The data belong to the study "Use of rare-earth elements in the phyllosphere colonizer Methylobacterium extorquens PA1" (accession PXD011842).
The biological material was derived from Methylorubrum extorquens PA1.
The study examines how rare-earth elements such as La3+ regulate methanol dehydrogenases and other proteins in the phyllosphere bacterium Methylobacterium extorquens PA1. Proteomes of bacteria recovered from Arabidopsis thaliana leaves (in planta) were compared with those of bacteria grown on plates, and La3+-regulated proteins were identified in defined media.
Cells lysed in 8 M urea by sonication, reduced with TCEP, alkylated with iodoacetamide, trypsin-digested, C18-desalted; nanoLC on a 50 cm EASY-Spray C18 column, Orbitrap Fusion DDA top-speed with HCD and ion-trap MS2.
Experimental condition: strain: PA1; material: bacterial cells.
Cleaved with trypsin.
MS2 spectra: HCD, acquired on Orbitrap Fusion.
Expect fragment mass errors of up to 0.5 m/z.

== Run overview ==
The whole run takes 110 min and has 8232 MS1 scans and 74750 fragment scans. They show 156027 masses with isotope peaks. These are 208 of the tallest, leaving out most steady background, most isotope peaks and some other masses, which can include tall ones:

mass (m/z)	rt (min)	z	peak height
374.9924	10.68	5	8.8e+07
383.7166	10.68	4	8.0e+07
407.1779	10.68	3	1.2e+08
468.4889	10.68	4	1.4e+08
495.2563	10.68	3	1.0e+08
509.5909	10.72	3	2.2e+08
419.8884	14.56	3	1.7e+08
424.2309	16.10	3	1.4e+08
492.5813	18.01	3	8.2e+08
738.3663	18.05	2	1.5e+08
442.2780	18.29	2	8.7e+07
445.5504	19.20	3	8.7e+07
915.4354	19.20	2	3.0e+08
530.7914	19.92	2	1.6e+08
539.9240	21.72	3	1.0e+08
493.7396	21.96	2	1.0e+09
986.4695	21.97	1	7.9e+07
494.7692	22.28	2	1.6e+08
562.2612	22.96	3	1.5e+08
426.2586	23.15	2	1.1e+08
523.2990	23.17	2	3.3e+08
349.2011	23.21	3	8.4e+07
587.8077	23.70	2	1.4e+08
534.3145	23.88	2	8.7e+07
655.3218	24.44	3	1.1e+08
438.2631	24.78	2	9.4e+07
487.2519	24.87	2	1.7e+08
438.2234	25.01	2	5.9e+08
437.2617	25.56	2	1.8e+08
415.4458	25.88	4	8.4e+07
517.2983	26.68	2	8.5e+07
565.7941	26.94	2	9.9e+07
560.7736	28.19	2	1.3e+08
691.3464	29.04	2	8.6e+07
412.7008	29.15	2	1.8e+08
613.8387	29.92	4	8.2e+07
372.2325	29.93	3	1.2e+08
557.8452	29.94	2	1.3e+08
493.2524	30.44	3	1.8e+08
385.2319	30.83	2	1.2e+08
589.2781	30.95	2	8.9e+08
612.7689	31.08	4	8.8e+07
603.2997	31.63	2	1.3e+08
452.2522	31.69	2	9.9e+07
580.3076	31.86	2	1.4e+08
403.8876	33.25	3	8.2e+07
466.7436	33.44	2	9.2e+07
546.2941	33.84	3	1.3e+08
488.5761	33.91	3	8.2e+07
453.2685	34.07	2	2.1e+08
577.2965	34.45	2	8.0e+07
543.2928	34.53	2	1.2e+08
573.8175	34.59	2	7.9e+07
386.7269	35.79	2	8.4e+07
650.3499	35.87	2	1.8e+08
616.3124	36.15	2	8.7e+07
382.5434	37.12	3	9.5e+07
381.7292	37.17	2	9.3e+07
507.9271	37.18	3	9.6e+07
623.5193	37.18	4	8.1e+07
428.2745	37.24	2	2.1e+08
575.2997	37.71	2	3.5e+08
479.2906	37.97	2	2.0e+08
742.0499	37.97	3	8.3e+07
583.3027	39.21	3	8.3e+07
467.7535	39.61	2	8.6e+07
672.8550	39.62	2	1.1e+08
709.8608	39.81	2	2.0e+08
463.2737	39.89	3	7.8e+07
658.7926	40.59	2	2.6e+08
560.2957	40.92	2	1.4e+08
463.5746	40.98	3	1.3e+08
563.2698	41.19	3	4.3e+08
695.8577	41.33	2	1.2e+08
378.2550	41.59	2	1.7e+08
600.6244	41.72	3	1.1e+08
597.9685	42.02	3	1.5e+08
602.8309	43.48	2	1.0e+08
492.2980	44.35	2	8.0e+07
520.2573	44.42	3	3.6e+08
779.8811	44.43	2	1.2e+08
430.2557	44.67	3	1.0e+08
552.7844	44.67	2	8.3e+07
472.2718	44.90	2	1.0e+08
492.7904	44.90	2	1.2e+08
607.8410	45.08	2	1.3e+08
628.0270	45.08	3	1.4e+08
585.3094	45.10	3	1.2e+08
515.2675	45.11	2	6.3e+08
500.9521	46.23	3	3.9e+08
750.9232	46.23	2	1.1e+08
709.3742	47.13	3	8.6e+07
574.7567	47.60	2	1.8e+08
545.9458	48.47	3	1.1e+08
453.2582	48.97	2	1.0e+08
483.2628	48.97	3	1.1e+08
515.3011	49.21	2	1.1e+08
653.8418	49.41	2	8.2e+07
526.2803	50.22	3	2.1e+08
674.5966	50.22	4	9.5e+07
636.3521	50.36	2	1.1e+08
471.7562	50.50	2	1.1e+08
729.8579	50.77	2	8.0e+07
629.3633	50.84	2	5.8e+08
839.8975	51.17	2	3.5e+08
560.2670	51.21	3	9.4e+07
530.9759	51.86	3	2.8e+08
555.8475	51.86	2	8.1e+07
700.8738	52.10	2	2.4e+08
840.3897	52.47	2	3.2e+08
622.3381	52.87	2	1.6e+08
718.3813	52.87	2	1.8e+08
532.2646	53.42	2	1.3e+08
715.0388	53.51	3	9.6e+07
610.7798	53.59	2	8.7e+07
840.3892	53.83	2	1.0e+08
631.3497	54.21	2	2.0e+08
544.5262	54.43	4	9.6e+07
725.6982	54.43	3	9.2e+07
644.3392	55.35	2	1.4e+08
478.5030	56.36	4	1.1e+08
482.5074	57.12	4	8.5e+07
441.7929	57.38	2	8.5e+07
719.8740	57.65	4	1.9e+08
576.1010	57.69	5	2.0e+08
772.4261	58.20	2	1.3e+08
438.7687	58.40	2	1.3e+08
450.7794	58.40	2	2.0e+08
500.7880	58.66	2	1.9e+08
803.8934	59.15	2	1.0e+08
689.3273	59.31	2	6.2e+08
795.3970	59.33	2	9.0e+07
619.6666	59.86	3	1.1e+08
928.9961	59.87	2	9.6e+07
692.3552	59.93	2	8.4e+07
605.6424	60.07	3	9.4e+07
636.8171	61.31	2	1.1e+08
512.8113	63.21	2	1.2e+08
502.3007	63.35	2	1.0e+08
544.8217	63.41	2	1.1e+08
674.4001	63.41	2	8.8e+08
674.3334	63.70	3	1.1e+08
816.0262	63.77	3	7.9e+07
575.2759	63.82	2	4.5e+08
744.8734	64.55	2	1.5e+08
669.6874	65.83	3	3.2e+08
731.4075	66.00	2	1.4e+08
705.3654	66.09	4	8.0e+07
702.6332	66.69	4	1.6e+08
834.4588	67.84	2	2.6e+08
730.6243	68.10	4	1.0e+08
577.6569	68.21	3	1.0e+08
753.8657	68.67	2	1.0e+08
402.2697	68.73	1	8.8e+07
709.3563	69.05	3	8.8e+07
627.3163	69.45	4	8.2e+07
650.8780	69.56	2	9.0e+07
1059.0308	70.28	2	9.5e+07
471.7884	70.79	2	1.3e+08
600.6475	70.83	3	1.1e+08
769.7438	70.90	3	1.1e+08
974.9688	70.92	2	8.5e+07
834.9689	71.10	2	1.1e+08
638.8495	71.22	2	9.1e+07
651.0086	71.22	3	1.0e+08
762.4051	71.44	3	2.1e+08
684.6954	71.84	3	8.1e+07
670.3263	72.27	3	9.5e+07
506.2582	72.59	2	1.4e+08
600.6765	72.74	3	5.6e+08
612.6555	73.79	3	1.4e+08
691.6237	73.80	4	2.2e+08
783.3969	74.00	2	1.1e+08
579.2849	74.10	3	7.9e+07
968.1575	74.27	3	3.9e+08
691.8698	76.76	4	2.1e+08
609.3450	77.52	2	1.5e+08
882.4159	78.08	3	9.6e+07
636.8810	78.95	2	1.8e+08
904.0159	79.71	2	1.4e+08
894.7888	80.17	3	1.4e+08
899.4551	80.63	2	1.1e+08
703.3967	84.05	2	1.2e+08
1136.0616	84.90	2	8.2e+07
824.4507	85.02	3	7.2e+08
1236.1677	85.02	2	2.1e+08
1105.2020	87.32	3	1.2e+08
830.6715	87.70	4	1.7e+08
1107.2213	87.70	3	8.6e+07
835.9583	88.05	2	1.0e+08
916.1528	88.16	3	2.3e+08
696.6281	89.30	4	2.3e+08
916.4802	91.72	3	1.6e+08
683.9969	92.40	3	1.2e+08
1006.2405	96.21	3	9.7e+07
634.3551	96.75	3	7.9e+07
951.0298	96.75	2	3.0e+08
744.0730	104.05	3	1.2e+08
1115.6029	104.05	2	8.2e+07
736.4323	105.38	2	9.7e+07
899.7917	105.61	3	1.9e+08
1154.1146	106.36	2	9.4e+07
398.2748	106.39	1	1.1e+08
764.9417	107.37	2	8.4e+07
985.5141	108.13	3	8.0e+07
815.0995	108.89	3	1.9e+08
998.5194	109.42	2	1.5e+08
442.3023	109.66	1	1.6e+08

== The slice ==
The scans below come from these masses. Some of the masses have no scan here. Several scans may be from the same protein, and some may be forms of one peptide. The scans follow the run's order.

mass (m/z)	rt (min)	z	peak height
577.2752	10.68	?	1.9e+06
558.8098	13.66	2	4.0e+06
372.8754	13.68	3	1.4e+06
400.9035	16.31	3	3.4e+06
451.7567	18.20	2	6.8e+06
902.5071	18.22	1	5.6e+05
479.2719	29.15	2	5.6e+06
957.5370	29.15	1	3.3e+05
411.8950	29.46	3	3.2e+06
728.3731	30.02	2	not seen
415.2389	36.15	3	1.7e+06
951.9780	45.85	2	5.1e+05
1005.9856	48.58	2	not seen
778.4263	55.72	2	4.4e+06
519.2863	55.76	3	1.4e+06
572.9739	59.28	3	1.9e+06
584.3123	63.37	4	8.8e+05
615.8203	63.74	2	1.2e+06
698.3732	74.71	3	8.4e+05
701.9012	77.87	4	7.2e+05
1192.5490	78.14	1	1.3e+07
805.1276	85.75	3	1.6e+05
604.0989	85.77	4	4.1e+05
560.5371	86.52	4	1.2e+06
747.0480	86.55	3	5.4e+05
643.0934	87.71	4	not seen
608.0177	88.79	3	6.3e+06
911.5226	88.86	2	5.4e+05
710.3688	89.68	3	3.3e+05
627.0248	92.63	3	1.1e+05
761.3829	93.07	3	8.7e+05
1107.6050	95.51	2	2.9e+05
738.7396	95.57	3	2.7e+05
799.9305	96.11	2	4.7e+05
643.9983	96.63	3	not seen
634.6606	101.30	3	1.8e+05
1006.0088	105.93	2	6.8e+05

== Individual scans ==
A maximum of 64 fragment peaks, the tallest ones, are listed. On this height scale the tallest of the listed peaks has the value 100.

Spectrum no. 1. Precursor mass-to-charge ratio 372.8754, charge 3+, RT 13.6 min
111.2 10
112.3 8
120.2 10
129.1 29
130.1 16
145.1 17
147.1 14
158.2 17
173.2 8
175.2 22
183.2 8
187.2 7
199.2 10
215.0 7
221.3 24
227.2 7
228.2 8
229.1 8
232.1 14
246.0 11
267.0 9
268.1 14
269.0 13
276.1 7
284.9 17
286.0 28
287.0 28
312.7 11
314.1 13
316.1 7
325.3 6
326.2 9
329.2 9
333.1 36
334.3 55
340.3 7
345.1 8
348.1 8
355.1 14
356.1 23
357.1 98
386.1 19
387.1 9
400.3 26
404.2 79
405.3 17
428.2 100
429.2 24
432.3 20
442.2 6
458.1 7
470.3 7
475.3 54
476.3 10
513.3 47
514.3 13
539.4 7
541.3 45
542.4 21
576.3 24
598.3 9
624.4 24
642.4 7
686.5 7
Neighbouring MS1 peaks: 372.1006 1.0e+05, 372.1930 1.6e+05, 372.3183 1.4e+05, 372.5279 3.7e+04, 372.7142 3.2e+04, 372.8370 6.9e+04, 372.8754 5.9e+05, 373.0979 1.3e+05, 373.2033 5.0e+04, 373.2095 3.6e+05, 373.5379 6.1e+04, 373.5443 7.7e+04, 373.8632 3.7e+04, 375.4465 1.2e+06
Interpreted peaks: y1 = 175.2, y2 = 232.1, y3 = 333.1, y4 = 404.2, y5 = 475.3, y6 = 576.3, b2 = 228.2, b4 = 428.2, b5 = 541.3, b6 = 642.4, y1-NH3 = 158.2, a1 = 129.1, a3 = 329.2, a4 = 400.3, b7++ or b3 = 357.1, y4 M+1 = 405.3, b4 M+1 = 429.2, y5 M+1 = 476.3, b5 M+1 = 542.4
Ranking: {"RAEALTAATGR": 0.99}
Source protein: Homoserine dehydrogenase (KEC54_11305, A0AAX3WKY6, Methylorubrum extorquens)

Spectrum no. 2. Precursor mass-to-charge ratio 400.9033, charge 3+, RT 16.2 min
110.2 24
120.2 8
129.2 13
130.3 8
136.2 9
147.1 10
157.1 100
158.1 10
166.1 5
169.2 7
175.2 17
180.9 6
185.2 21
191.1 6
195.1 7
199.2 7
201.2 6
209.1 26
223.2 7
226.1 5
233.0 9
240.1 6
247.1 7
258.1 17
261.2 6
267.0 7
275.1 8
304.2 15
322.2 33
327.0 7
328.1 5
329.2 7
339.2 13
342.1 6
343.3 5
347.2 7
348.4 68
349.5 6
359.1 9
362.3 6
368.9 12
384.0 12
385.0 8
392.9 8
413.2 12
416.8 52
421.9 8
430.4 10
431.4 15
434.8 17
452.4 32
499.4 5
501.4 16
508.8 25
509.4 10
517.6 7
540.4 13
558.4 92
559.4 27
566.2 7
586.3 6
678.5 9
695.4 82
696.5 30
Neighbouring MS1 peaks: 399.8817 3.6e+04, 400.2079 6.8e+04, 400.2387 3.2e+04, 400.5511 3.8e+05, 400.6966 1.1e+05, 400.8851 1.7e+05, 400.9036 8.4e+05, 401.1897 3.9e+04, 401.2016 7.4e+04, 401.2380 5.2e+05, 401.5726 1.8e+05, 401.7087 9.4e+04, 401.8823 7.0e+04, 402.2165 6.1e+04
Interpreted peaks: y1 = 175.2, y4 = 430.4, y5 = 501.4, y6 = 558.4, y7 = 695.4, y7++ = 348.4, y8++ = 416.8, y9++ = 452.4, y10++ = 508.8, b2 = 185.2, b6++ = 322.2, b9++ = 421.9, y1-H2O or a2 = 157.1, imm. H = 110.2, y6 M+1 = 559.4, y7 M+1 = 696.5
Ranking: {"ALLAHHGAALAR": 0.99}
Source protein: Homoserine dehydrogenase (KEC54_11305, A0AAX3WKY6, Methylorubrum extorquens)

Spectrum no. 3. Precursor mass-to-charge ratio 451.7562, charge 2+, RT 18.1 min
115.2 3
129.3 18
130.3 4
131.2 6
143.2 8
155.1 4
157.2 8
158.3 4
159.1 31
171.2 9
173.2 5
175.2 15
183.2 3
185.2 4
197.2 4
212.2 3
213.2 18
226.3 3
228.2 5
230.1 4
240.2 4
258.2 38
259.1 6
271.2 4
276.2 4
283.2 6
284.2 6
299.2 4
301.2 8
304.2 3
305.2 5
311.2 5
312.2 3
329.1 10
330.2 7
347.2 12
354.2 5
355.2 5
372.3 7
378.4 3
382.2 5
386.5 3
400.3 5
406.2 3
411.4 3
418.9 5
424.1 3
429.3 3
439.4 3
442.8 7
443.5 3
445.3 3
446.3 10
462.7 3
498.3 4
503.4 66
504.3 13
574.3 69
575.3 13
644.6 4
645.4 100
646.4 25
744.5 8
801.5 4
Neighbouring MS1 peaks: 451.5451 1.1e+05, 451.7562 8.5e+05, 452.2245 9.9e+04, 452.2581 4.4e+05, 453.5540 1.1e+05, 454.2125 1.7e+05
Interpreted peaks: y1 = 175.2, y2 = 276.2, y3 = 347.2, y4 = 446.3, y5 = 503.4, y6 = 574.3, y7 = 645.4, y8 = 744.5, y9 = 801.5, b2 = 159.1, b3 = 258.2, b4 = 329.1, b5 = 400.3, y1-H2O = 157.2, b3-H2O = 240.2, b4-H2O = 311.2, b5-H2O = 382.2, a3 = 230.1, a4 = 301.2, y5 M+1 = 504.3, y6 M+1 = 575.3, y7 M+1 = 646.4
Ranking: {"TGVAAGVATR": 0.99}
Source protein: Homoserine dehydrogenase (KEC54_11305, A0AAX3WKY6, Methylorubrum extorquens)

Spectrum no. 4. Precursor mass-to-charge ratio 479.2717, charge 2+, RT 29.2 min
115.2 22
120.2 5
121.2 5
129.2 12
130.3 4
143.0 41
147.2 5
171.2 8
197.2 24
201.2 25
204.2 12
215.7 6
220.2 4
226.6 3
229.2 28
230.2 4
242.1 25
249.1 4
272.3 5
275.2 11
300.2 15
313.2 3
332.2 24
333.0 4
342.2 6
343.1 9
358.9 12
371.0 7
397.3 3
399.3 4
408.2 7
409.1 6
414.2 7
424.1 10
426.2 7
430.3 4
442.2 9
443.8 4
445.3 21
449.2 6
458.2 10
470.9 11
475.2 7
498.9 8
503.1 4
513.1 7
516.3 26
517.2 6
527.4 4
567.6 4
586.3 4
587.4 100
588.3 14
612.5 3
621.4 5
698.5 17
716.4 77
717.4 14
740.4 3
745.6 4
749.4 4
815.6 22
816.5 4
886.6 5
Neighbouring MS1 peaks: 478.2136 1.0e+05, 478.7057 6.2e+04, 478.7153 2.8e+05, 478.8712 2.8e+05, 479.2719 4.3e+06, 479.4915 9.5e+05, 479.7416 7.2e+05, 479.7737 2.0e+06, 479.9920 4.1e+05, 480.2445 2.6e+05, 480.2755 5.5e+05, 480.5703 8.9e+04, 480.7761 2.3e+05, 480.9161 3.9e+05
Interpreted peaks: y1 = 147.2, y2 = 204.2, y3 = 275.2, y4 = 332.2, y5 = 445.3, y6 = 516.3, y7 = 587.4, y8 = 716.4, y8++ = 358.9, y9 = 815.6, y9++ = 408.2, y10 = 886.6, y10++ = 443.8, b2 = 143.0, b3 = 242.1, b5 = 442.2, a2 = 115.2, a5 = 414.2, y6 M+1 = 517.2, y7 M+1 = 588.3, y8 M+1 = 717.4, y9 M+1 = 816.5
Ranking: {"AAVEAALGAGK": 0.99}
Source protein: Homoserine dehydrogenase (KEC54_11305, A0AAX3WKY6, Methylorubrum extorquens)

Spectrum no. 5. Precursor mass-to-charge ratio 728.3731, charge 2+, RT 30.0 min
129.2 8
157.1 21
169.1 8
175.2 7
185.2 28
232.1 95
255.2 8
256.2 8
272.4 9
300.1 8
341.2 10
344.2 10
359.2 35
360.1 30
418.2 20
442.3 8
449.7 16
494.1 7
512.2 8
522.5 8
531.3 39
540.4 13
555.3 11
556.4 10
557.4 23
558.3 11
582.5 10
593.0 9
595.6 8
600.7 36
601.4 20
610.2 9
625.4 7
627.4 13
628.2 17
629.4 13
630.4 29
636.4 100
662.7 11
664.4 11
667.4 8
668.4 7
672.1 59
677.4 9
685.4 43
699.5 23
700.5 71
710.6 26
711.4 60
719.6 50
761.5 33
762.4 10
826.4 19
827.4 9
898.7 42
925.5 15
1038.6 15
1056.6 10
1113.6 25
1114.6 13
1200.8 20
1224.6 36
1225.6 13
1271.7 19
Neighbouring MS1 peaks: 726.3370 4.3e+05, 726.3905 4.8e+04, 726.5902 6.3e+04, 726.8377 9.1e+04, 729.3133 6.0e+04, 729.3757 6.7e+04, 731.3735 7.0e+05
Interpreted peaks: y1 = 175.2, y2 = 232.1, y4 = 418.2, y5 = 531.3, y6 = 630.4, y7 = 761.5, y8 = 898.7, y8++ = 449.7, y10 = 1056.6, y11 = 1113.6, y11++ = 557.4, y12++ = 600.7, y13 = 1271.7, y13++ = 636.4, y14++ = 672.1, b2 = 185.2, b3 = 256.2, b9 = 826.4, b10 = 925.5, b11 = 1038.6, b12++ = 555.3, b13 = 1224.6, b7-H2O = 540.4, b8-H2O = 677.4, a8 = 667.4, y1-H2O or a2 = 157.1, precursor-H2O++ = 719.6, y7 M+1 = 762.4, b9 M+1 = 827.4, y11 M+1 = 1114.6, b13 M+1 = 1225.6
Ranking: {"IAASGGTHMVIADGR": 0.99}
Source protein: Glutamate 5-kinase (proB, A0AAX3WBN0, Methylorubrum extorquens)

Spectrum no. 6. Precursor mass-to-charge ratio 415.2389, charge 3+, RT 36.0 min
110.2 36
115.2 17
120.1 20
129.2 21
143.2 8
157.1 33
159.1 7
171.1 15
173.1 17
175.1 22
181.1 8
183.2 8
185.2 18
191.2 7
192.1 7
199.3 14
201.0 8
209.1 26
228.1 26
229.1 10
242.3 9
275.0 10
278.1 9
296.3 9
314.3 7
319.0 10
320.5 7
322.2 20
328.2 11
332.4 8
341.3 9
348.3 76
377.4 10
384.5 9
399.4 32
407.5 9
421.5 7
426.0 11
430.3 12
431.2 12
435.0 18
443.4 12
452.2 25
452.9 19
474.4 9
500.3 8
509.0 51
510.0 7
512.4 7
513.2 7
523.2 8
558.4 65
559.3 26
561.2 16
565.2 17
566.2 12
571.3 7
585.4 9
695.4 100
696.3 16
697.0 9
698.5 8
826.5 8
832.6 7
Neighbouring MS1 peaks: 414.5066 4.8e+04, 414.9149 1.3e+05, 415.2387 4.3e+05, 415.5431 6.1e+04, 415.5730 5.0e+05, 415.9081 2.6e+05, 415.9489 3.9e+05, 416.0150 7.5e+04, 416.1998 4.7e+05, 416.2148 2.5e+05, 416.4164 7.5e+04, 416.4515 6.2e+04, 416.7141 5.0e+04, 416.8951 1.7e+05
Relative to scan 2, the neutral mass is about 43.01 Da heavier. Recurring here: scan 2's y1, y4, y6, y7, y7++ and y10++. Moved by the same mass, divided by the ion's charge: that scan's b2 to 228.1, b9++ to 443.4.
Interpreted peaks: y1 = 175.1, y4 = 430.3, y6 = 558.4, y7 = 695.4, y7++ = 348.3, y8 = 832.6, y10++ = 509.0, y11++ = 565.2, b2 = 228.1, b9++ = 443.4, y1-H2O = 157.1, b3 or y3-H2O = 341.3, imm. H = 110.2, y6 M+1 = 559.3, y7 M+1 = 696.3
Ranking: {"[Carbamyl]-ALLAHHGAALAR": 0.85}
Source protein: Homoserine dehydrogenase (KEC54_11305, A0AAX3WKY6, Methylorubrum extorquens)

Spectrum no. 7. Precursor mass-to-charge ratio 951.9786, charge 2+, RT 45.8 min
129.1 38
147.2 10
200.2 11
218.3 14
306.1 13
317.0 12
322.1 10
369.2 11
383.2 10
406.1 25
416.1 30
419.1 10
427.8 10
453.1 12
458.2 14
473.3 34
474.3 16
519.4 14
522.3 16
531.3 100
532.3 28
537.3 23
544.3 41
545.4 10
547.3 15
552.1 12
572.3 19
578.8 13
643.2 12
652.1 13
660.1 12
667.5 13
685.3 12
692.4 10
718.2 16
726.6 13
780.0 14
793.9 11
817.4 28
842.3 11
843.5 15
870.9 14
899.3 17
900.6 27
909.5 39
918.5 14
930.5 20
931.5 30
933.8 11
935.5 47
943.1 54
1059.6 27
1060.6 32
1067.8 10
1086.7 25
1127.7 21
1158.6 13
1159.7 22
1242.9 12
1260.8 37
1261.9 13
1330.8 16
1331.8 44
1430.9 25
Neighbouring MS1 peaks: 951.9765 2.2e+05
Interpreted peaks: nothing assigned
Ranking: unidentified

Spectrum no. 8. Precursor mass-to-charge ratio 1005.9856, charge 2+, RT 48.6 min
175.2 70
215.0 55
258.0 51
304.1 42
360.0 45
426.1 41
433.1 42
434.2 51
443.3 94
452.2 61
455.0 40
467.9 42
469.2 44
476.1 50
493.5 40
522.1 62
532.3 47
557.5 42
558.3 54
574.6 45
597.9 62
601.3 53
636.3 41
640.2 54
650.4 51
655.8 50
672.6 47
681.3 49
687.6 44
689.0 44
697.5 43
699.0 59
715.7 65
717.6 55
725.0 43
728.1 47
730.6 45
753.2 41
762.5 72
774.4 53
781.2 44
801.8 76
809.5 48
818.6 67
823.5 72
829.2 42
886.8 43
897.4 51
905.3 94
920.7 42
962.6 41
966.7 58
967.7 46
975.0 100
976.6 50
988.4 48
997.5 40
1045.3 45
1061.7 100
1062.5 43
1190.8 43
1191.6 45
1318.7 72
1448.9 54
Interpreted peaks: y6 = 774.4, y9 = 1061.7, y10 = 1190.8, y11 = 1318.7, y13++ = 781.2, y15++ = 905.3, y16++ = 962.6, b3 = 304.1, y1 or a2 = 175.2, y9 M+1 = 1062.5
Ranking: {"SDTFIEKESSINEQIDR": 0.99}
Source protein: UvrABC system protein B (uvrB, A0AAX3WCL1, Methylorubrum extorquens)

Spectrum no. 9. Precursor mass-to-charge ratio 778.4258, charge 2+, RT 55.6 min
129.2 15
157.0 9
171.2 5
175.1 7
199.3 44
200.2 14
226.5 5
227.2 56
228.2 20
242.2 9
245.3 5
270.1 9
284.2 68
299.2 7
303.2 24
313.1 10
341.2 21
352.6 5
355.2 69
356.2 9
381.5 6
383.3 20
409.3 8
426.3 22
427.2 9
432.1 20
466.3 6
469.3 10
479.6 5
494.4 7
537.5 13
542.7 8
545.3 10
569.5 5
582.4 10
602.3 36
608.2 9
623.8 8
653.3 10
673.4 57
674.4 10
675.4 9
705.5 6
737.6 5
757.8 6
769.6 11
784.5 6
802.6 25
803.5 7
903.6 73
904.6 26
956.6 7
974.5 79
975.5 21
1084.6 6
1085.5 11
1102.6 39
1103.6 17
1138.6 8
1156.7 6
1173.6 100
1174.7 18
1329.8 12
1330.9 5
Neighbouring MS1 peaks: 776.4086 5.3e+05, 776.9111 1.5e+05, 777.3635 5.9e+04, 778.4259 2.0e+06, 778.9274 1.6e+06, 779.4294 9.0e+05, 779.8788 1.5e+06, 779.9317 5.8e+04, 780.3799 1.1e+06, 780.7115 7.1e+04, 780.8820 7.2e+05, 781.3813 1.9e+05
Interpreted peaks: y1 = 175.1, y2 = 303.2, y3 = 432.1, y4 = 545.3, y5 = 602.3, y6 = 673.4, y7 = 802.6, y8 = 903.6, y9 = 974.5, y10 = 1102.6, y11 = 1173.6, y13 = 1329.8, b2 = 227.2, b3 = 284.2, b4 = 383.3, b6 = 582.4, b7 = 653.3, y7-H2O = 784.5, y9-H2O = 956.6, y10-H2O = 1084.6, y10-NH3 = 1085.5, y10-H2O++ = 542.7, b8-NH3 = 737.6, a2 = 199.3, a4 = 355.2, a5 = 426.3, precursor-H2O++ = 769.6, y6 M+1 = 674.4, y7 M+1 = 803.5, y8 M+1 = 904.6, y9 M+1 = 975.5, y10 M+1 = 1103.6, y11 M+1 = 1174.7, y13 M+1 = 1330.9
Ranking: {"LLGVAQATEAGIEQR": 0.99}
Source protein: Homoserine dehydrogenase (KEC54_11305, A0AAX3WKY6, Methylorubrum extorquens)

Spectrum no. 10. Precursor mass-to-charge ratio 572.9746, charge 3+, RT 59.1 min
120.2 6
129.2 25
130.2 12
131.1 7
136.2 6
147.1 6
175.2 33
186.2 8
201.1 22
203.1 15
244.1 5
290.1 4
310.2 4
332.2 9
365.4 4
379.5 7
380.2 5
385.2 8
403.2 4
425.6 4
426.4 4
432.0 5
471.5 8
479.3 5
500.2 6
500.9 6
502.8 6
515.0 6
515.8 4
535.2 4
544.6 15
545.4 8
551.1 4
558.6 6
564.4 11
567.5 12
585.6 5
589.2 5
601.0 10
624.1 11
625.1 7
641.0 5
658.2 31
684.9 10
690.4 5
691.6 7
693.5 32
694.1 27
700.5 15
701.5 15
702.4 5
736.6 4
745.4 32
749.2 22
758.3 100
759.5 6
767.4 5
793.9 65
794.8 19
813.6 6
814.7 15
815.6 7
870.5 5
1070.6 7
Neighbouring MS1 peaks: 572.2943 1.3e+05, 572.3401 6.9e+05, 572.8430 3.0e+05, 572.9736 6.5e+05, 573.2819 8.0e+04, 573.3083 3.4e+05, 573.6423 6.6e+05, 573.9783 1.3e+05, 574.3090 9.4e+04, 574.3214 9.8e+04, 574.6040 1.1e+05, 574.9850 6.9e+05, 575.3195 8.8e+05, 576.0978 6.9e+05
Interpreted peaks: y1 = 175.2, y8++ = 500.9, y9++ = 544.6, y10++ = 601.0, y11++ = 658.2, y12++ = 693.5, y14++ = 793.9, b2 = 203.1, b3 = 332.2, b4 = 403.2, b13++ = 694.1, y13-H2O++ = 749.2, b4-H2O = 385.2, y6 or y13++ = 758.3
Ranking: {"MAEANISIESIVQRR": 0.99}
Source protein: Homoserine dehydrogenase (KEC54_11305, A0AAX3WKY6, Methylorubrum extorquens)

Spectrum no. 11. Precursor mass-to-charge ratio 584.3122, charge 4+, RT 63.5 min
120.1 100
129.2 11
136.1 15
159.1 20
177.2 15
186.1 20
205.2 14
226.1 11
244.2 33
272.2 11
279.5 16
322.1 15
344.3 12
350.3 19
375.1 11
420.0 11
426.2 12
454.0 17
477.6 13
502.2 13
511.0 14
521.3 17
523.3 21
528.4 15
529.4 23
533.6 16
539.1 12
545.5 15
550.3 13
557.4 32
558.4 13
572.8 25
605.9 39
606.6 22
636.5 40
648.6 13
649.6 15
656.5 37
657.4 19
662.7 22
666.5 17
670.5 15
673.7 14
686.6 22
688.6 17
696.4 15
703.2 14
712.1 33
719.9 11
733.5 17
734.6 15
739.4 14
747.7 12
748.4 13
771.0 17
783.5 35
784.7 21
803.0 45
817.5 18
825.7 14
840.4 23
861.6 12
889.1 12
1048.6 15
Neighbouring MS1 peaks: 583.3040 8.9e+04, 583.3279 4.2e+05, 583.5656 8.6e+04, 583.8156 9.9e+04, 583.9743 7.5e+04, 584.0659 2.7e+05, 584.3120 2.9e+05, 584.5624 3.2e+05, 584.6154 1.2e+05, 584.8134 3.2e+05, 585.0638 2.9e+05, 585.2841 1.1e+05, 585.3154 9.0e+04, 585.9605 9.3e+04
Interpreted peaks: y2 = 244.2, y5 = 557.4, y5++ = 279.5, y6 = 656.5, b2 = 350.3, b10++ = 605.9, b12++ = 712.1, b13++ = 747.7, y1-H2O = 129.2, b12-H2O++ = 703.2, b11++ or y19+++ = 662.7, imm. Y = 136.1, imm. W = 159.1, y5 M+1 = 558.4, y6 M+1 = 657.4
Ranking: {"YWTEALGHHDIVAGQVLVTPK": 0.99}
Source protein: Glutamate 5-kinase (proB, A0AAX3WBN0, Methylorubrum extorquens)

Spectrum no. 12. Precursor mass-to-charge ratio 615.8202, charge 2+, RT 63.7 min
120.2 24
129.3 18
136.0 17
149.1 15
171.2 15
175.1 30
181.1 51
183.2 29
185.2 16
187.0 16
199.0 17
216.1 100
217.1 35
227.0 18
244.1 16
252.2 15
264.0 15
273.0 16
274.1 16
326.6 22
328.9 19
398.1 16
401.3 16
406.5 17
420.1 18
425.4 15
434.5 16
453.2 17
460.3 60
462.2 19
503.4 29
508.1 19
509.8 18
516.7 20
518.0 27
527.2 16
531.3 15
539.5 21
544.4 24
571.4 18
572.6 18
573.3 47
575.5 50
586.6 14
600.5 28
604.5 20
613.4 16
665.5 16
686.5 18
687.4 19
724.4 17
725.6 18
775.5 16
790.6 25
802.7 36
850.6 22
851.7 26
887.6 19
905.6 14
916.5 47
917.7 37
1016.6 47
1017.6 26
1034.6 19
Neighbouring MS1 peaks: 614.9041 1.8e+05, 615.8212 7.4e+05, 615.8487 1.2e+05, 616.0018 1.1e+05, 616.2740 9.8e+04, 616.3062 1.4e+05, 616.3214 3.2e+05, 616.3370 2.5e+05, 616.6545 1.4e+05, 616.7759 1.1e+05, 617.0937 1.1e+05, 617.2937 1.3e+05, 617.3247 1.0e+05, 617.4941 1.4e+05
Interpreted peaks: y1 = 175.1, y4 = 460.3, y5 = 573.3, y6 = 686.5, y7++ = 401.3, y8 = 916.5, b2 = 216.1, b2-NH3 = 199.0, b5-H2O = 527.2
Ranking: {"SQVDDLLGEVR": 0.99}
Source protein: UvrABC system protein B (uvrB, A0AAX3WCL1, Methylorubrum extorquens)

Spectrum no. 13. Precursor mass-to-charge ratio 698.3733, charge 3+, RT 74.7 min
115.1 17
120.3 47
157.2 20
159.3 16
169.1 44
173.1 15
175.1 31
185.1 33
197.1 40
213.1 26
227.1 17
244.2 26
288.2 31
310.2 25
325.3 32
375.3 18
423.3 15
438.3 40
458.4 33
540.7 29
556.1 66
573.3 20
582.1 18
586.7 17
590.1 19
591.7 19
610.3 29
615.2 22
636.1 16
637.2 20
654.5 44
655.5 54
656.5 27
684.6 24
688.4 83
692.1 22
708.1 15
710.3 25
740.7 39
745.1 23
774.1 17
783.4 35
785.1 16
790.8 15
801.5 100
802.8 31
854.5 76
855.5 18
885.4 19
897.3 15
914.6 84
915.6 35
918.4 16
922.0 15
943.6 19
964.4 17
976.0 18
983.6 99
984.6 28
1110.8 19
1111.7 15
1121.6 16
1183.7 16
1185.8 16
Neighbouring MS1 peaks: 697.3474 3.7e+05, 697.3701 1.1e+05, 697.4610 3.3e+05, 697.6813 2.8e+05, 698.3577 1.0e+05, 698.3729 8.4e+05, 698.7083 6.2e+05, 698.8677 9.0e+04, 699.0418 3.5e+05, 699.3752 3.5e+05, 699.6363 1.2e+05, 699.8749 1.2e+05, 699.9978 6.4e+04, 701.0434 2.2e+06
Interpreted peaks: y1 = 175.1, y2 = 288.2, y4 = 458.4, y5 = 573.3, y6 = 688.4, y7 = 801.5, y8 = 914.6, y10 = 1110.8, y10++ = 556.1, b4++ = 197.1, b8 = 783.4, b9 = 854.5, b10 = 983.6, b11++ = 540.7, y1-H2O = 157.2, b4-H2O = 375.3, imm. F = 120.3, b9 M+1 = 855.5, y8 M+1 = 915.6, b10 M+1 = 984.6, y10 M+1 = 1111.7
Ranking: {"VVHGGADFAEPVLIDDAVLR": 0.99}
Source protein: Acetate kinase (ackA, A0AAX3WJ28, Methylorubrum extorquens)

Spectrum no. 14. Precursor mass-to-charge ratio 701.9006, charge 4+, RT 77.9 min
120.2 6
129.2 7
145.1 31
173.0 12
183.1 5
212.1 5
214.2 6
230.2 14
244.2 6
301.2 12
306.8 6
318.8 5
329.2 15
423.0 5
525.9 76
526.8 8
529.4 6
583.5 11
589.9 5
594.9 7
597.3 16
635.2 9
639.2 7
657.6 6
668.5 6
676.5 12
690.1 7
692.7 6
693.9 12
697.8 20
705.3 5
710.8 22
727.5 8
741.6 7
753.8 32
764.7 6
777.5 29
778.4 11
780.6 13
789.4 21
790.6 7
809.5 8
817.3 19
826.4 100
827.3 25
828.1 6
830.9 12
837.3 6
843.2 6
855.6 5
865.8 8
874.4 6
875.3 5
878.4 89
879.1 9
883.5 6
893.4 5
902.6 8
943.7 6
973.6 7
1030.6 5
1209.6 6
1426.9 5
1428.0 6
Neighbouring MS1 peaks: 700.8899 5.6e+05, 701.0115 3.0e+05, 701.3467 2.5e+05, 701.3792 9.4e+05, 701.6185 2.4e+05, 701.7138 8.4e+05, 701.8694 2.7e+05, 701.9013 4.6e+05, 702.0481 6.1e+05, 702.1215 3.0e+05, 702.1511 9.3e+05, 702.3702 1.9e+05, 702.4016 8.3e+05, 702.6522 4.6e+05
Interpreted peaks: y5++ = 306.8, y6 = 741.6, y9++ = 525.9, y10++ = 583.5, y15++ = 817.3, y16+++ = 597.3, y19+++ = 710.8, y20+++ = 753.8, y21+++ = 777.5, y22+++ = 826.4, b2 = 173.0, b3 = 230.2, b4 = 329.2, b7 = 676.5, b14 = 1428.0, b3-H2O = 212.1, b6-H2O = 529.4, a2 = 145.1, a4 = 301.2, y17+++ or b12++ = 635.2, y24+++ or b17++ = 878.4, precursor-H2O++++ = 697.8, imm. F = 120.2
Ranking: {"TAGVFAEQVIRPTGLVDPVIEIRPAR": 0.99}
Source protein: UvrABC system protein B (uvrB, A0AAX3WCL1, Methylorubrum extorquens)

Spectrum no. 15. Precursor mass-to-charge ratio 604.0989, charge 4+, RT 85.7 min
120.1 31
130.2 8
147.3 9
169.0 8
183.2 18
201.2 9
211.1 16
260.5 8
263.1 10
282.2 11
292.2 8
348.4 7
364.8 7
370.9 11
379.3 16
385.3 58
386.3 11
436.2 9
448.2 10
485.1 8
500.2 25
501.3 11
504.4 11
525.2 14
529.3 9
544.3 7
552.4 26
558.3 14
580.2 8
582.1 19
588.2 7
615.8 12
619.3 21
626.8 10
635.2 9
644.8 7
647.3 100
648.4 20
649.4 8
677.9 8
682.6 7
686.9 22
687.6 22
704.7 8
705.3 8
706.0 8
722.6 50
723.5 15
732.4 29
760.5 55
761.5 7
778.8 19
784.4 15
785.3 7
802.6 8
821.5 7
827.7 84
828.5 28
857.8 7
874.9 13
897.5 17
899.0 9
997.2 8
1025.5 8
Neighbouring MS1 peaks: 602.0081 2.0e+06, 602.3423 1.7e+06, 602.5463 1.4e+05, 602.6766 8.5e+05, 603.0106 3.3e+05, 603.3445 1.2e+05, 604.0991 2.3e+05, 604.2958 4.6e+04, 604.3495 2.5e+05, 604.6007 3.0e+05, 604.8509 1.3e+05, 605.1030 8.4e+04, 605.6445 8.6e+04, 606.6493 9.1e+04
Interpreted peaks: y3 = 385.3, y7 = 784.4, y8 = 897.5, y9 = 1025.5, y10++ = 582.1, y12++ = 686.9, y13++ = 722.6, y14++ = 778.8, y15++ = 827.7, b5 = 647.3, b6 = 760.5, y12-H2O++ = 677.9, a5 = 619.3, y4 or b4 = 500.2, imm. F = 120.1, y3 M+1 = 386.3, b5 M+1 = 648.4, b6 M+1 = 761.5, y7 M+1 = 785.3
Ranking: {"RLETFIPLAPLHQLGNLDPIR": 0.99}
Source protein: Acetate kinase (ackA, A0AAX3WJ28, Methylorubrum extorquens)

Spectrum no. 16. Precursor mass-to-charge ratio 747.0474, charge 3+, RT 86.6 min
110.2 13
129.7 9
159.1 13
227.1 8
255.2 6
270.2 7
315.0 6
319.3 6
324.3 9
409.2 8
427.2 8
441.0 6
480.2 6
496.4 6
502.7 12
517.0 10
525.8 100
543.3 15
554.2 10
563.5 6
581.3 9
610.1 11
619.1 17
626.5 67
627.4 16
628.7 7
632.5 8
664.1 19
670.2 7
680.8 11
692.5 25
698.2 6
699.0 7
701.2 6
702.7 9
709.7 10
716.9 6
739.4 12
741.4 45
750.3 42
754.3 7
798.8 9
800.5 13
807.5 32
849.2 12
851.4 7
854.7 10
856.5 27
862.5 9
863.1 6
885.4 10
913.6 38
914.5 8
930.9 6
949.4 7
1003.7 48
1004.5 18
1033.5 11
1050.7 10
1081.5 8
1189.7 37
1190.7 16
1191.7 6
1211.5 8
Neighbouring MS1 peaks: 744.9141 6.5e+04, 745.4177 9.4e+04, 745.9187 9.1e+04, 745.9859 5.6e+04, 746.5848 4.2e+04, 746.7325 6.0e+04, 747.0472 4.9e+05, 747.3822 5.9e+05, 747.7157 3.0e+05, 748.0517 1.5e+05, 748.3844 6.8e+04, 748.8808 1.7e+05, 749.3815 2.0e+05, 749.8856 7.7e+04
Interpreted peaks: y6 = 626.5, y8 = 856.5, y9 = 1003.7, y10 = 1189.7, y11++ = 664.1, y15++ = 849.2, b5 = 543.3, b8 = 800.5, b9 = 913.6, b10 = 1050.7, b10++ = 525.8, b11++ = 619.1, b12++ = 692.5, b13++ = 750.3, b14++ = 807.5, b2-NH3 = 255.2, b10-H2O++ = 517.0, b11-H2O++ = 610.1, b19++ or b10-NH3 = 1033.5, imm. H = 110.2, imm. W = 159.1, y6 M+1 = 627.4, b9 M+1 = 914.5, y9 M+1 = 1004.5, y10 M+1 = 1190.7
Ranking: {"DRGVDLSGLHWFDDPVALAR": 0.90}
Source protein: Homoserine dehydrogenase (KEC54_11305, A0AAX3WKY6, Methylorubrum extorquens)

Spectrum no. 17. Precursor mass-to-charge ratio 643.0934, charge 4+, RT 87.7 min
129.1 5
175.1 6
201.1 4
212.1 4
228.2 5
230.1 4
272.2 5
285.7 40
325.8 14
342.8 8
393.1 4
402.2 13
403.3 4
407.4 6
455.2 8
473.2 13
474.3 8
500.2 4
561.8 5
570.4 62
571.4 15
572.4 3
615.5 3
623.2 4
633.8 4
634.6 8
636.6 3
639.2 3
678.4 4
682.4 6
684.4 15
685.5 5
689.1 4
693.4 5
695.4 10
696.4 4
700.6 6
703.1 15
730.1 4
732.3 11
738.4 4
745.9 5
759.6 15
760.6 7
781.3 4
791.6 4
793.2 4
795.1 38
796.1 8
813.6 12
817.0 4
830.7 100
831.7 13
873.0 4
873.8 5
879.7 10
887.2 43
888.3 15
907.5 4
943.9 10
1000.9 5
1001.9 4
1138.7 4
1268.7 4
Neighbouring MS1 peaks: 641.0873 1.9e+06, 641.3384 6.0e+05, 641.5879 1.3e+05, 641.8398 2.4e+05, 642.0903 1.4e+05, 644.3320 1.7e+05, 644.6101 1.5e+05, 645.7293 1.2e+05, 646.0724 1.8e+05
Interpreted peaks: y1 = 175.1, y3 = 402.2, y4 = 473.2, y5 = 570.4, y6 = 684.4, y6++ = 342.8, b6 = 682.4, b7 = 813.6, b7++ = 407.4, b10 = 1138.7, b11++ = 634.6, b12++ = 703.1, b13++ = 759.6, b14++ = 795.1, b16++ = 887.2, b17++ = 943.9, y2-NH3 = 272.2, y15++ or b15++ = 830.7, y3 M+1 = 403.3, y5 M+1 = 571.4, y6 M+1 = 685.5
Ranking: {"ADRPELMPLDEHLAALLNPALNR": 0.99}
Source protein: UvrABC system protein B (uvrB, A0AAX3WCL1, Methylorubrum extorquens)

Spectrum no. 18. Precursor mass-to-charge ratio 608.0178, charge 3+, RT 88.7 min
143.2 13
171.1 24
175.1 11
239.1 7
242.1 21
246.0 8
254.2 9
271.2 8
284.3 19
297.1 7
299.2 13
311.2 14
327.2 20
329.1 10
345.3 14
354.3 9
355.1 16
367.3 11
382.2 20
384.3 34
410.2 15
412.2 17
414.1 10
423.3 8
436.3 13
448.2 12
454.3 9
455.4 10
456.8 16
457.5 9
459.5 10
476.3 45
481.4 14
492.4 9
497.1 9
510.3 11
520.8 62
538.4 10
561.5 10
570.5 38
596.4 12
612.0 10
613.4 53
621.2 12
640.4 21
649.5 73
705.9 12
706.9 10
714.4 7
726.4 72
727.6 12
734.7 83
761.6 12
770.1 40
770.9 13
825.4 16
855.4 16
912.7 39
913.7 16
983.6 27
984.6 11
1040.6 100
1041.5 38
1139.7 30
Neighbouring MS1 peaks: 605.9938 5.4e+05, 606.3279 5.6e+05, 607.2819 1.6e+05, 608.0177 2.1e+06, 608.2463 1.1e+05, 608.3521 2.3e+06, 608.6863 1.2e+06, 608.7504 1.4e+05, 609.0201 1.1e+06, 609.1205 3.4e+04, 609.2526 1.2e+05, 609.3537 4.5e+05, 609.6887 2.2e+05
Interpreted peaks: y1 = 175.1, y2 = 246.0, y3 = 345.3, y4 = 476.3, y4++ = 239.1, y5 = 613.4, y6 = 726.4, y7 = 825.4, y8 = 912.7, y8++ = 456.8, y9 = 983.6, y9++ = 492.4, y10 = 1040.6, y10++ = 520.8, y11 = 1139.7, y11++ = 570.5, y12++ = 621.2, y13++ = 649.5, y14++ = 705.9, y15++ = 734.7, y16++ = 770.1, b2 = 171.1, b3 = 284.3, y11-H2O++ = 561.5, y12-H2O++ = 612.0, y13-H2O++ = 640.4, a2 = 143.2, a5 = 384.3, y5-NH3 or b14-H2O++ = 596.4, y6 M+1 = 727.6, y8 M+1 = 913.7, y9 M+1 = 984.6, y10 M+1 = 1041.5
Ranking: {"LGIAGLGTVGASVLHMVAR": 0.99}
Source protein: Homoserine dehydrogenase (KEC54_11305, A0AAX3WKY6, Methylorubrum extorquens)

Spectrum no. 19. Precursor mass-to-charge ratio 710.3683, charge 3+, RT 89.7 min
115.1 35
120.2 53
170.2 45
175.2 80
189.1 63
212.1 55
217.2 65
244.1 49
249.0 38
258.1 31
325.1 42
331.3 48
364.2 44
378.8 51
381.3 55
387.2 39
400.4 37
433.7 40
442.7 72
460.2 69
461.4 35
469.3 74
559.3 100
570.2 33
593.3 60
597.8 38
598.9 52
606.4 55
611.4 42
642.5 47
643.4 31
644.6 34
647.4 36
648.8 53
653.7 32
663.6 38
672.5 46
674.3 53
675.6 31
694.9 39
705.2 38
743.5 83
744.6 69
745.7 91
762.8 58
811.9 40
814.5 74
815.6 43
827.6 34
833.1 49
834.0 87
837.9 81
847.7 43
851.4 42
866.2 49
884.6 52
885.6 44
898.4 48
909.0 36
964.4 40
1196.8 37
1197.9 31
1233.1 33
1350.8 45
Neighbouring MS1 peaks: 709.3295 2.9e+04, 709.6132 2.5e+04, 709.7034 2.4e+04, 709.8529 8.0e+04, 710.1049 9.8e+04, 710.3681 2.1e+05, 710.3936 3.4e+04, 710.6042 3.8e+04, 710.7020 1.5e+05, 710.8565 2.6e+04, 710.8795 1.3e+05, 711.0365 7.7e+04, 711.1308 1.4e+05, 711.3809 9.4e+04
Interpreted peaks: y1 = 175.2, y3 = 331.3, y5 = 559.3, y6 = 672.5, y7 = 743.5, y8 = 814.5, y12 = 1196.8, y12++ = 598.9, y17++ = 833.1, b2 = 217.2, b3 = 364.2, a2 = 189.1, imm. F = 120.2, y8 M+1 = 815.6, y12 M+1 = 1197.9
Ranking: {"SEFTPAGDQPTAIAALVEGVR": 0.99}
Source protein: UvrABC system protein B (uvrB, A0AAX3WCL1, Methylorubrum extorquens)

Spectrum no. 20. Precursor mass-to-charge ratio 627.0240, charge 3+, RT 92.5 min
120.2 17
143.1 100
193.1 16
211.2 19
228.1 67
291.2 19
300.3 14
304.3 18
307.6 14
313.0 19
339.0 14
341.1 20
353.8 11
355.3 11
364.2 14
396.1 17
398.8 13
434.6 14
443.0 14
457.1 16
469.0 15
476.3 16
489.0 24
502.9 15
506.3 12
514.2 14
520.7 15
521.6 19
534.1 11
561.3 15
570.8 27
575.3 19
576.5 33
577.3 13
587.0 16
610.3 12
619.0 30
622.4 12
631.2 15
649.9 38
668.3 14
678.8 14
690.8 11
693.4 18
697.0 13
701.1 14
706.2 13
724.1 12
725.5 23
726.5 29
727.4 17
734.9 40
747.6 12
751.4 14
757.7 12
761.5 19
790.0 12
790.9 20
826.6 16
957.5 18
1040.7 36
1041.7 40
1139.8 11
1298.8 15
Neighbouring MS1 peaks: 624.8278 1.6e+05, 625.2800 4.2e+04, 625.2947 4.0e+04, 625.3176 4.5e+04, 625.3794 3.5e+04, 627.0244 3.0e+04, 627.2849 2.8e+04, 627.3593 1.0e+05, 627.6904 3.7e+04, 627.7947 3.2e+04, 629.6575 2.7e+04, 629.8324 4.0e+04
Against scan 18, this peptide measures about 57.02 Da heavier. The peaks in common include that scan's y4, y6, y10, y10++, y11, y14++ and y15++. Shifted by that mass: scan 18's b2 to 228.1, b3 to 341.1.
Interpreted peaks: y4 = 476.3, y6 = 726.5, y10 = 1040.7, y10++ = 520.7, y11 = 1139.8, y14++ = 706.2, y15++ = 734.9, y17++ = 826.6, b2 = 228.1, b3 = 341.1, b15-H2O++ = 693.4, a1 = 143.1, y6 M+1 = 727.4
Ranking: {"[Carbamidomethyl]-LGIAGLGTVGASVLHMVAR": 0.65}
Source protein: Homoserine dehydrogenase (KEC54_11305, A0AAX3WKY6, Methylorubrum extorquens), if the peptide is right

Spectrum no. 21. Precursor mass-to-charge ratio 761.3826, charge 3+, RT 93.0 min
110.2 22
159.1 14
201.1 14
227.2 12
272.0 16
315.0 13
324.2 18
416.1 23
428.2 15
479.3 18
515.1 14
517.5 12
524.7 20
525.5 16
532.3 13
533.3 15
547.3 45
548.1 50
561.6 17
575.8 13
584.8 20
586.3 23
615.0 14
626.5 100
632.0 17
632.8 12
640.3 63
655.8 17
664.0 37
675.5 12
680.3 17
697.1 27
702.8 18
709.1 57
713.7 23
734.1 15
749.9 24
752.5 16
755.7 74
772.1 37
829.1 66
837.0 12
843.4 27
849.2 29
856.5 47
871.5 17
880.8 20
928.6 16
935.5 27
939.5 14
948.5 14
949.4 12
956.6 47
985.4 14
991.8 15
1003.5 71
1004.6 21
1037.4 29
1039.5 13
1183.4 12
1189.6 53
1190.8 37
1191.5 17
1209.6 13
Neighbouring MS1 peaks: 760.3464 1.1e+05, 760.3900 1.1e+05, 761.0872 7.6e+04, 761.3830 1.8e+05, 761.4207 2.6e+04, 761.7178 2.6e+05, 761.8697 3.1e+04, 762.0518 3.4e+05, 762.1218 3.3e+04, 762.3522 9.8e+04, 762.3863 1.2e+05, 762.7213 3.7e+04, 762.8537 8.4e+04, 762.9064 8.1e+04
Interpreted peaks: nothing assigned
Ranking: no confident match

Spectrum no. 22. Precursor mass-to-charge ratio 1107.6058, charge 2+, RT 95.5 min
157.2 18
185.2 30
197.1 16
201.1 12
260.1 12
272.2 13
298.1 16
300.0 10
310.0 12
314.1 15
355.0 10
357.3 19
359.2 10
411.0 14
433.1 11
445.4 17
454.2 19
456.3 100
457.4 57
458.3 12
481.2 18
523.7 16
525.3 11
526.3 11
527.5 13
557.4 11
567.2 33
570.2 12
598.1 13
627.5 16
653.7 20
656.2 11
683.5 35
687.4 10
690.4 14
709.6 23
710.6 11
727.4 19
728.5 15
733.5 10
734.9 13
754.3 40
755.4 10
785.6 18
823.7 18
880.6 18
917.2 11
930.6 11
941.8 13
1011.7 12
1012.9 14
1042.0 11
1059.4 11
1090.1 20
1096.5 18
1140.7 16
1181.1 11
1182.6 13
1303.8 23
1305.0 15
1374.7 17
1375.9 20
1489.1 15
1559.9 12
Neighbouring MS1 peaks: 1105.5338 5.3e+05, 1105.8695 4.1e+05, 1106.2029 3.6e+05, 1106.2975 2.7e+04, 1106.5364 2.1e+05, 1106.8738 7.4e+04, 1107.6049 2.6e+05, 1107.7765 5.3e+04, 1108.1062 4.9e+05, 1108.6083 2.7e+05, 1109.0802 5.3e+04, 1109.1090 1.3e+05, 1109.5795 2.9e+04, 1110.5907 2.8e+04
Interpreted peaks: y2 = 260.1, y3 = 359.2, y4 = 456.3, y7 = 683.5, y8 = 754.3, y11 = 1011.7, y12 = 1140.7, y13 = 1303.8, y14 = 1374.7, b2 = 185.2, b3 = 314.1, b6 = 557.4, b7 = 656.2, b8 = 727.4, a2 = 157.2, a4 = 357.3, y8 M+1 = 755.4, y13 M+1 = 1305.0
Ranking: {"LAEAN[Deamidated]GVALAYEASVAGGIPVIK": 0.95}
Source protein: Homoserine dehydrogenase (KEC54_11305, A0AAX3WKY6, Methylorubrum extorquens)

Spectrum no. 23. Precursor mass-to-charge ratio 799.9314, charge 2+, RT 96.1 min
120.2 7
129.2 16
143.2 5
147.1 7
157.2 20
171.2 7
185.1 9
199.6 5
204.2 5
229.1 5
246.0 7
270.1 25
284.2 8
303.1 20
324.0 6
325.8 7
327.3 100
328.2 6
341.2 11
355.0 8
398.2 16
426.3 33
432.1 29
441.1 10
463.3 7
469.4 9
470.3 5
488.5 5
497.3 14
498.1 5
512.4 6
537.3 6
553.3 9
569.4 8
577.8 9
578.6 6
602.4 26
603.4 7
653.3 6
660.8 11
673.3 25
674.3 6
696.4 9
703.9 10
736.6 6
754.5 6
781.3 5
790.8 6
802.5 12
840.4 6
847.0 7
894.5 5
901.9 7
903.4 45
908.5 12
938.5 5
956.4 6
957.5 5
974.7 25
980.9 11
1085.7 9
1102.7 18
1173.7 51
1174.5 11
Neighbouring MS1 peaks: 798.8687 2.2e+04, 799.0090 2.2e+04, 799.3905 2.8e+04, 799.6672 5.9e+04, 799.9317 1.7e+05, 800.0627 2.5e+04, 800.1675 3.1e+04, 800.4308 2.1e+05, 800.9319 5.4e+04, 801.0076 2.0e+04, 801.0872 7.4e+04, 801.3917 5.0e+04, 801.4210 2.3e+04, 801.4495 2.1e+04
Relative to scan 9, the neutral mass is about 43.01 Da heavier. The peaks in common include scan 9's y3, y5, y6, y7, y8, y9, y10 and y11. Shifted by that mass: that scan's b2 to 270.1, b3 to 327.3, b4 to 426.3, b7 to 696.4.
Interpreted peaks: y2 = 303.1, y3 = 432.1, y5 = 602.4, y6 = 673.3, y7 = 802.5, y8 = 903.4, y9 = 974.7, y10 = 1102.7, y11 = 1173.7, b1 = 157.2, b2 = 270.1, b3 = 327.3, b4 = 426.3, b5 = 497.3, b7 = 696.4, y9-H2O = 956.4, y10-NH3 = 1085.7, b9-H2O = 908.5, a1 = 129.2, a4 = 398.2, a5 = 469.4, b5 M+1 = 498.1, y5 M+1 = 603.4, y6 M+1 = 674.3, y11 M+1 = 1174.5
Ranking: {"[Carbamyl]-LLGVAQATEAGIEQR": 0.90}
Source protein: Homoserine dehydrogenase (KEC54_11305, A0AAX3WKY6, Methylorubrum extorquens)

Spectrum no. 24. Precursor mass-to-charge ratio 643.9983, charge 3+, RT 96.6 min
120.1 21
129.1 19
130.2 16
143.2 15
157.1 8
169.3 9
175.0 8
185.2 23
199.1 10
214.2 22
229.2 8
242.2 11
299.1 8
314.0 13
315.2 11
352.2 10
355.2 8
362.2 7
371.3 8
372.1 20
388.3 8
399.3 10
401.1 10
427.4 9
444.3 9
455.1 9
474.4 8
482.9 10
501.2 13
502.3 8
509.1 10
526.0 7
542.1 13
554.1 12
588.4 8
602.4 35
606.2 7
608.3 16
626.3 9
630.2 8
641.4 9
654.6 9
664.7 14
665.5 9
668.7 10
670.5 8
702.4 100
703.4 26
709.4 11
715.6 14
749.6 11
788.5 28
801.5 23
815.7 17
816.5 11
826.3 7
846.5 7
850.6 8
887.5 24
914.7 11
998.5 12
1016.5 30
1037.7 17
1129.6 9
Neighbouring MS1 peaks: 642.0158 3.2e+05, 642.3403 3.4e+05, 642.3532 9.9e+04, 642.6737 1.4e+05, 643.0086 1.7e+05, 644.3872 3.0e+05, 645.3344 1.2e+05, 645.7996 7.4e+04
Interpreted peaks: y3 = 315.2, y4 = 372.1, y5 = 501.2, y6 = 588.4, y8 = 702.4, y9 = 801.5, y10 = 914.7, b2 = 185.2, b4 = 427.4, b5 = 542.1, b6 = 641.4, b7 = 788.5, b8 = 887.5, b9 = 1016.5, b9++ = 509.1, b10 = 1129.6, b14++ = 715.6, y1-H2O = 129.1, y4-NH3 = 355.2, a2 = 157.1, a4 = 399.3, imm. F = 120.1, y8 M+1 = 703.4
Ranking: {"SPEIDVFVELVGGSEGPAK": 0.99}
Source protein: Homoserine dehydrogenase (KEC54_11305, A0AAX3WKY6, Methylorubrum extorquens)

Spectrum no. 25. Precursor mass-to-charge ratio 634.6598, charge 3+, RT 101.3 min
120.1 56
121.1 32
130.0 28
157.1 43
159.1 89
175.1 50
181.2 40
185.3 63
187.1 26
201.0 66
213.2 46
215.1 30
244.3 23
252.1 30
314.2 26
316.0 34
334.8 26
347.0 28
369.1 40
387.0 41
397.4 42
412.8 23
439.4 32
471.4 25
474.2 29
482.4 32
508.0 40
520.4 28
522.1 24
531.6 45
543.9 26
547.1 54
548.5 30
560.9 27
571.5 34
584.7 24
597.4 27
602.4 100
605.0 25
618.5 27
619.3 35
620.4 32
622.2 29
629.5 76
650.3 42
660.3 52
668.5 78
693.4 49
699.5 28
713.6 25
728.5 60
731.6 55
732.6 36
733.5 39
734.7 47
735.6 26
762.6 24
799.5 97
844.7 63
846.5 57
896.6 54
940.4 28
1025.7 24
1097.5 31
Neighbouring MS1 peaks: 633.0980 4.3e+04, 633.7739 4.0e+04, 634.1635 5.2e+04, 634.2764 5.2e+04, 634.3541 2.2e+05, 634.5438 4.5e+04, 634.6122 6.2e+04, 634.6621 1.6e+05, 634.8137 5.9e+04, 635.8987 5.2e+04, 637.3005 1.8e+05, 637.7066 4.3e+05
Interpreted peaks: y1 = 175.1, y3 = 369.1, y4 = 482.4, y5 = 597.4, y6 = 668.5, y6++ = 334.8, y8 = 896.6, y9 = 1025.7, b1 = 181.2, b2 = 252.1, b5 = 622.2, b6 = 693.4, b8++ = 439.4, imm. W = 159.1
Ranking: {"[Carbamyl]-HAWLAALAEDIADLHGR": 0.85}
Source protein: Glutamate 5-kinase (proB, A0AAX3WBN0, Methylorubrum extorquens)

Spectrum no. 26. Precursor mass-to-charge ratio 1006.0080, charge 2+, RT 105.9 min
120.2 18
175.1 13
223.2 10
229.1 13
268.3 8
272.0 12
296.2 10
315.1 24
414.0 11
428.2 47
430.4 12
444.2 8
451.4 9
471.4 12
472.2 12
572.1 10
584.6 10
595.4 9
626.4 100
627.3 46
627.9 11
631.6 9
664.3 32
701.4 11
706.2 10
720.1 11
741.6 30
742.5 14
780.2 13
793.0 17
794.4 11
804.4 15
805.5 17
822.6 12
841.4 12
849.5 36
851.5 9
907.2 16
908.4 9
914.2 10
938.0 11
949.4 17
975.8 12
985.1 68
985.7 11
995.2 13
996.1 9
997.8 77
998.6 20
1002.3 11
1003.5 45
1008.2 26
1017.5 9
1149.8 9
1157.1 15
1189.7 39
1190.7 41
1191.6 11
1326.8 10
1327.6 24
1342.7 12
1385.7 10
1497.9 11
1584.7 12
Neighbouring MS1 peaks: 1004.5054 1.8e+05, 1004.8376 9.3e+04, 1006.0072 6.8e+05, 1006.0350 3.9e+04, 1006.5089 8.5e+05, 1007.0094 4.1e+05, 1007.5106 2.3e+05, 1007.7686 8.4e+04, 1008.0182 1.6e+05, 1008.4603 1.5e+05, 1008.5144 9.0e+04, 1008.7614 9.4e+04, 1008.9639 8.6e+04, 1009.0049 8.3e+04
Compared with scan 16, the neutral mass is about 228.12 Da lighter. Recurring here: scan 16's y6, y9, y10 and y11++. Shifted by that mass: scan 16's b5 to 315.1 (b3 here), b8 to 572.1 (b6 here).
Interpreted peaks: y1 = 175.1, y4 = 430.4, y6 = 626.4, y7 = 741.6, y9 = 1003.5, y10 = 1189.7, y10++ = 595.4, y11 = 1326.8, y11++ = 664.3, b3 = 315.1, b4 = 428.2, b6 = 572.1, b12 = 1385.7, y2-NH3 = 229.1, b8-H2O = 804.4, a8 = 794.4, imm. F = 120.2, y6 M+1 = 627.3, y7 M+1 = 742.5
Ranking: {"[Carbamyl]-GVDLSGLHWFDDPVALAR": 0.80}
Source protein: Homoserine dehydrogenase (KEC54_11305, A0AAX3WKY6, Methylorubrum extorquens), if the peptide is right

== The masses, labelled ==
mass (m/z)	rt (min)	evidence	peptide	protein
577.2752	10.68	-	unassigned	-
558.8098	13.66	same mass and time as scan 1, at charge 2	RAEALTAATGR	Homoserine dehydrogenase (A0AAX3WKY6)
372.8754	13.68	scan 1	RAEALTAATGR	Homoserine dehydrogenase (A0AAX3WKY6)
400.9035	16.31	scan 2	ALLAHHGAALAR	Homoserine dehydrogenase (A0AAX3WKY6)
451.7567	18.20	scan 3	TGVAAGVATR	Homoserine dehydrogenase (A0AAX3WKY6)
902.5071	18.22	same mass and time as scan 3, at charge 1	TGVAAGVATR	Homoserine dehydrogenase (A0AAX3WKY6)
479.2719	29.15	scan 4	AAVEAALGAGK	Homoserine dehydrogenase (A0AAX3WKY6)
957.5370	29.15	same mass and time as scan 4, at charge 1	AAVEAALGAGK	Homoserine dehydrogenase (A0AAX3WKY6)
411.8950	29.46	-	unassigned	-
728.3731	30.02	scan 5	IAASGGTHMVIADGR	proB
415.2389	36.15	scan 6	[Carbamyl]-ALLAHHGAALAR	Homoserine dehydrogenase (A0AAX3WKY6)
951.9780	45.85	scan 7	unassigned	-
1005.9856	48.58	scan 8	SDTFIEKESSINEQIDR	uvrB
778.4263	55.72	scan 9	LLGVAQATEAGIEQR	Homoserine dehydrogenase (A0AAX3WKY6)
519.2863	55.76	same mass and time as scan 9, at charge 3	LLGVAQATEAGIEQR	Homoserine dehydrogenase (A0AAX3WKY6)
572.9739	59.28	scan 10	MAEANISIESIVQRR	Homoserine dehydrogenase (A0AAX3WKY6)
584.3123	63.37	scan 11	YWTEALGHHDIVAGQVLVTPK	proB
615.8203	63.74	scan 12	SQVDDLLGEVR	uvrB
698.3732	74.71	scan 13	VVHGGADFAEPVLIDDAVLR	ackA
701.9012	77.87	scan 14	TAGVFAEQVIRPTGLVDPVIEIRPAR	uvrB
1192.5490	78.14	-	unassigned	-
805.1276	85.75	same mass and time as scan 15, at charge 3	RLETFIPLAPLHQLGNLDPIR	ackA
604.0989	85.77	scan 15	RLETFIPLAPLHQLGNLDPIR	ackA
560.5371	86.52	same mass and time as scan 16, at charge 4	DRGVDLSGLHWFDDPVALAR	Homoserine dehydrogenase (A0AAX3WKY6)
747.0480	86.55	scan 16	DRGVDLSGLHWFDDPVALAR	Homoserine dehydrogenase (A0AAX3WKY6)
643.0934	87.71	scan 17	ADRPELMPLDEHLAALLNPALNR	uvrB
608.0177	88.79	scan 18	LGIAGLGTVGASVLHMVAR	Homoserine dehydrogenase (A0AAX3WKY6)
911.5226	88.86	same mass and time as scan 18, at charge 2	LGIAGLGTVGASVLHMVAR	Homoserine dehydrogenase (A0AAX3WKY6)
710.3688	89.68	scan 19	SEFTPAGDQPTAIAALVEGVR	uvrB
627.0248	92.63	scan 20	[Carbamidomethyl]-LGIAGLGTVGASVLHMVAR (uncertain)	Homoserine dehydrogenase (A0AAX3WKY6), if the peptide is right
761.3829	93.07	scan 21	unassigned	-
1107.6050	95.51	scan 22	LAEAN[Deamidated]GVALAYEASVAGGIPVIK	Homoserine dehydrogenase (A0AAX3WKY6)
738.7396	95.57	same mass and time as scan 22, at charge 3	LAEAN[Deamidated]GVALAYEASVAGGIPVIK	Homoserine dehydrogenase (A0AAX3WKY6)
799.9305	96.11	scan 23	[Carbamyl]-LLGVAQATEAGIEQR	Homoserine dehydrogenase (A0AAX3WKY6)
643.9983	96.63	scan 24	SPEIDVFVELVGGSEGPAK	Homoserine dehydrogenase (A0AAX3WKY6)
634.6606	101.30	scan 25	[Carbamyl]-HAWLAALAEDIADLHGR	proB
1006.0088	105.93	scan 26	[Carbamyl]-GVDLSGLHWFDDPVALAR (uncertain)	Homoserine dehydrogenase (A0AAX3WKY6), if the peptide is right

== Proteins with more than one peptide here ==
- Scans 1, 2, 3, 4, 6, 9, 10, 16, 18, 22, 23 and 24: 10 peptides of Homoserine dehydrogenase (KEC54_11305, A0AAX3WKY6, Methylorubrum extorquens). These scans cover residues 7-36, 51-100, 108-142, 250-264 and 360-384 of its 440 residues. Scans 20 and 26 may belong here too.
- Scans 5, 11 and 25: 3 peptides of Glutamate 5-kinase (proB, A0AAX3WBN0, Methylorubrum extorquens). These scans cover residues 34-50, 95-115 and 232-246 of its 377 residues.
- Scans 8, 12, 14, 17 and 19: 5 peptides of UvrABC system protein B (uvrB, A0AAX3WCL1, Methylorubrum extorquens). These scans cover residues 34-56, 186-206, 282-298 and 581-617 of its 916 residues.
- Scans 13 and 15: 2 peptides of Acetate kinase (ackA, A0AAX3WJ28, Methylorubrum extorquens). These scans cover residues 94-134 of its 400 residues.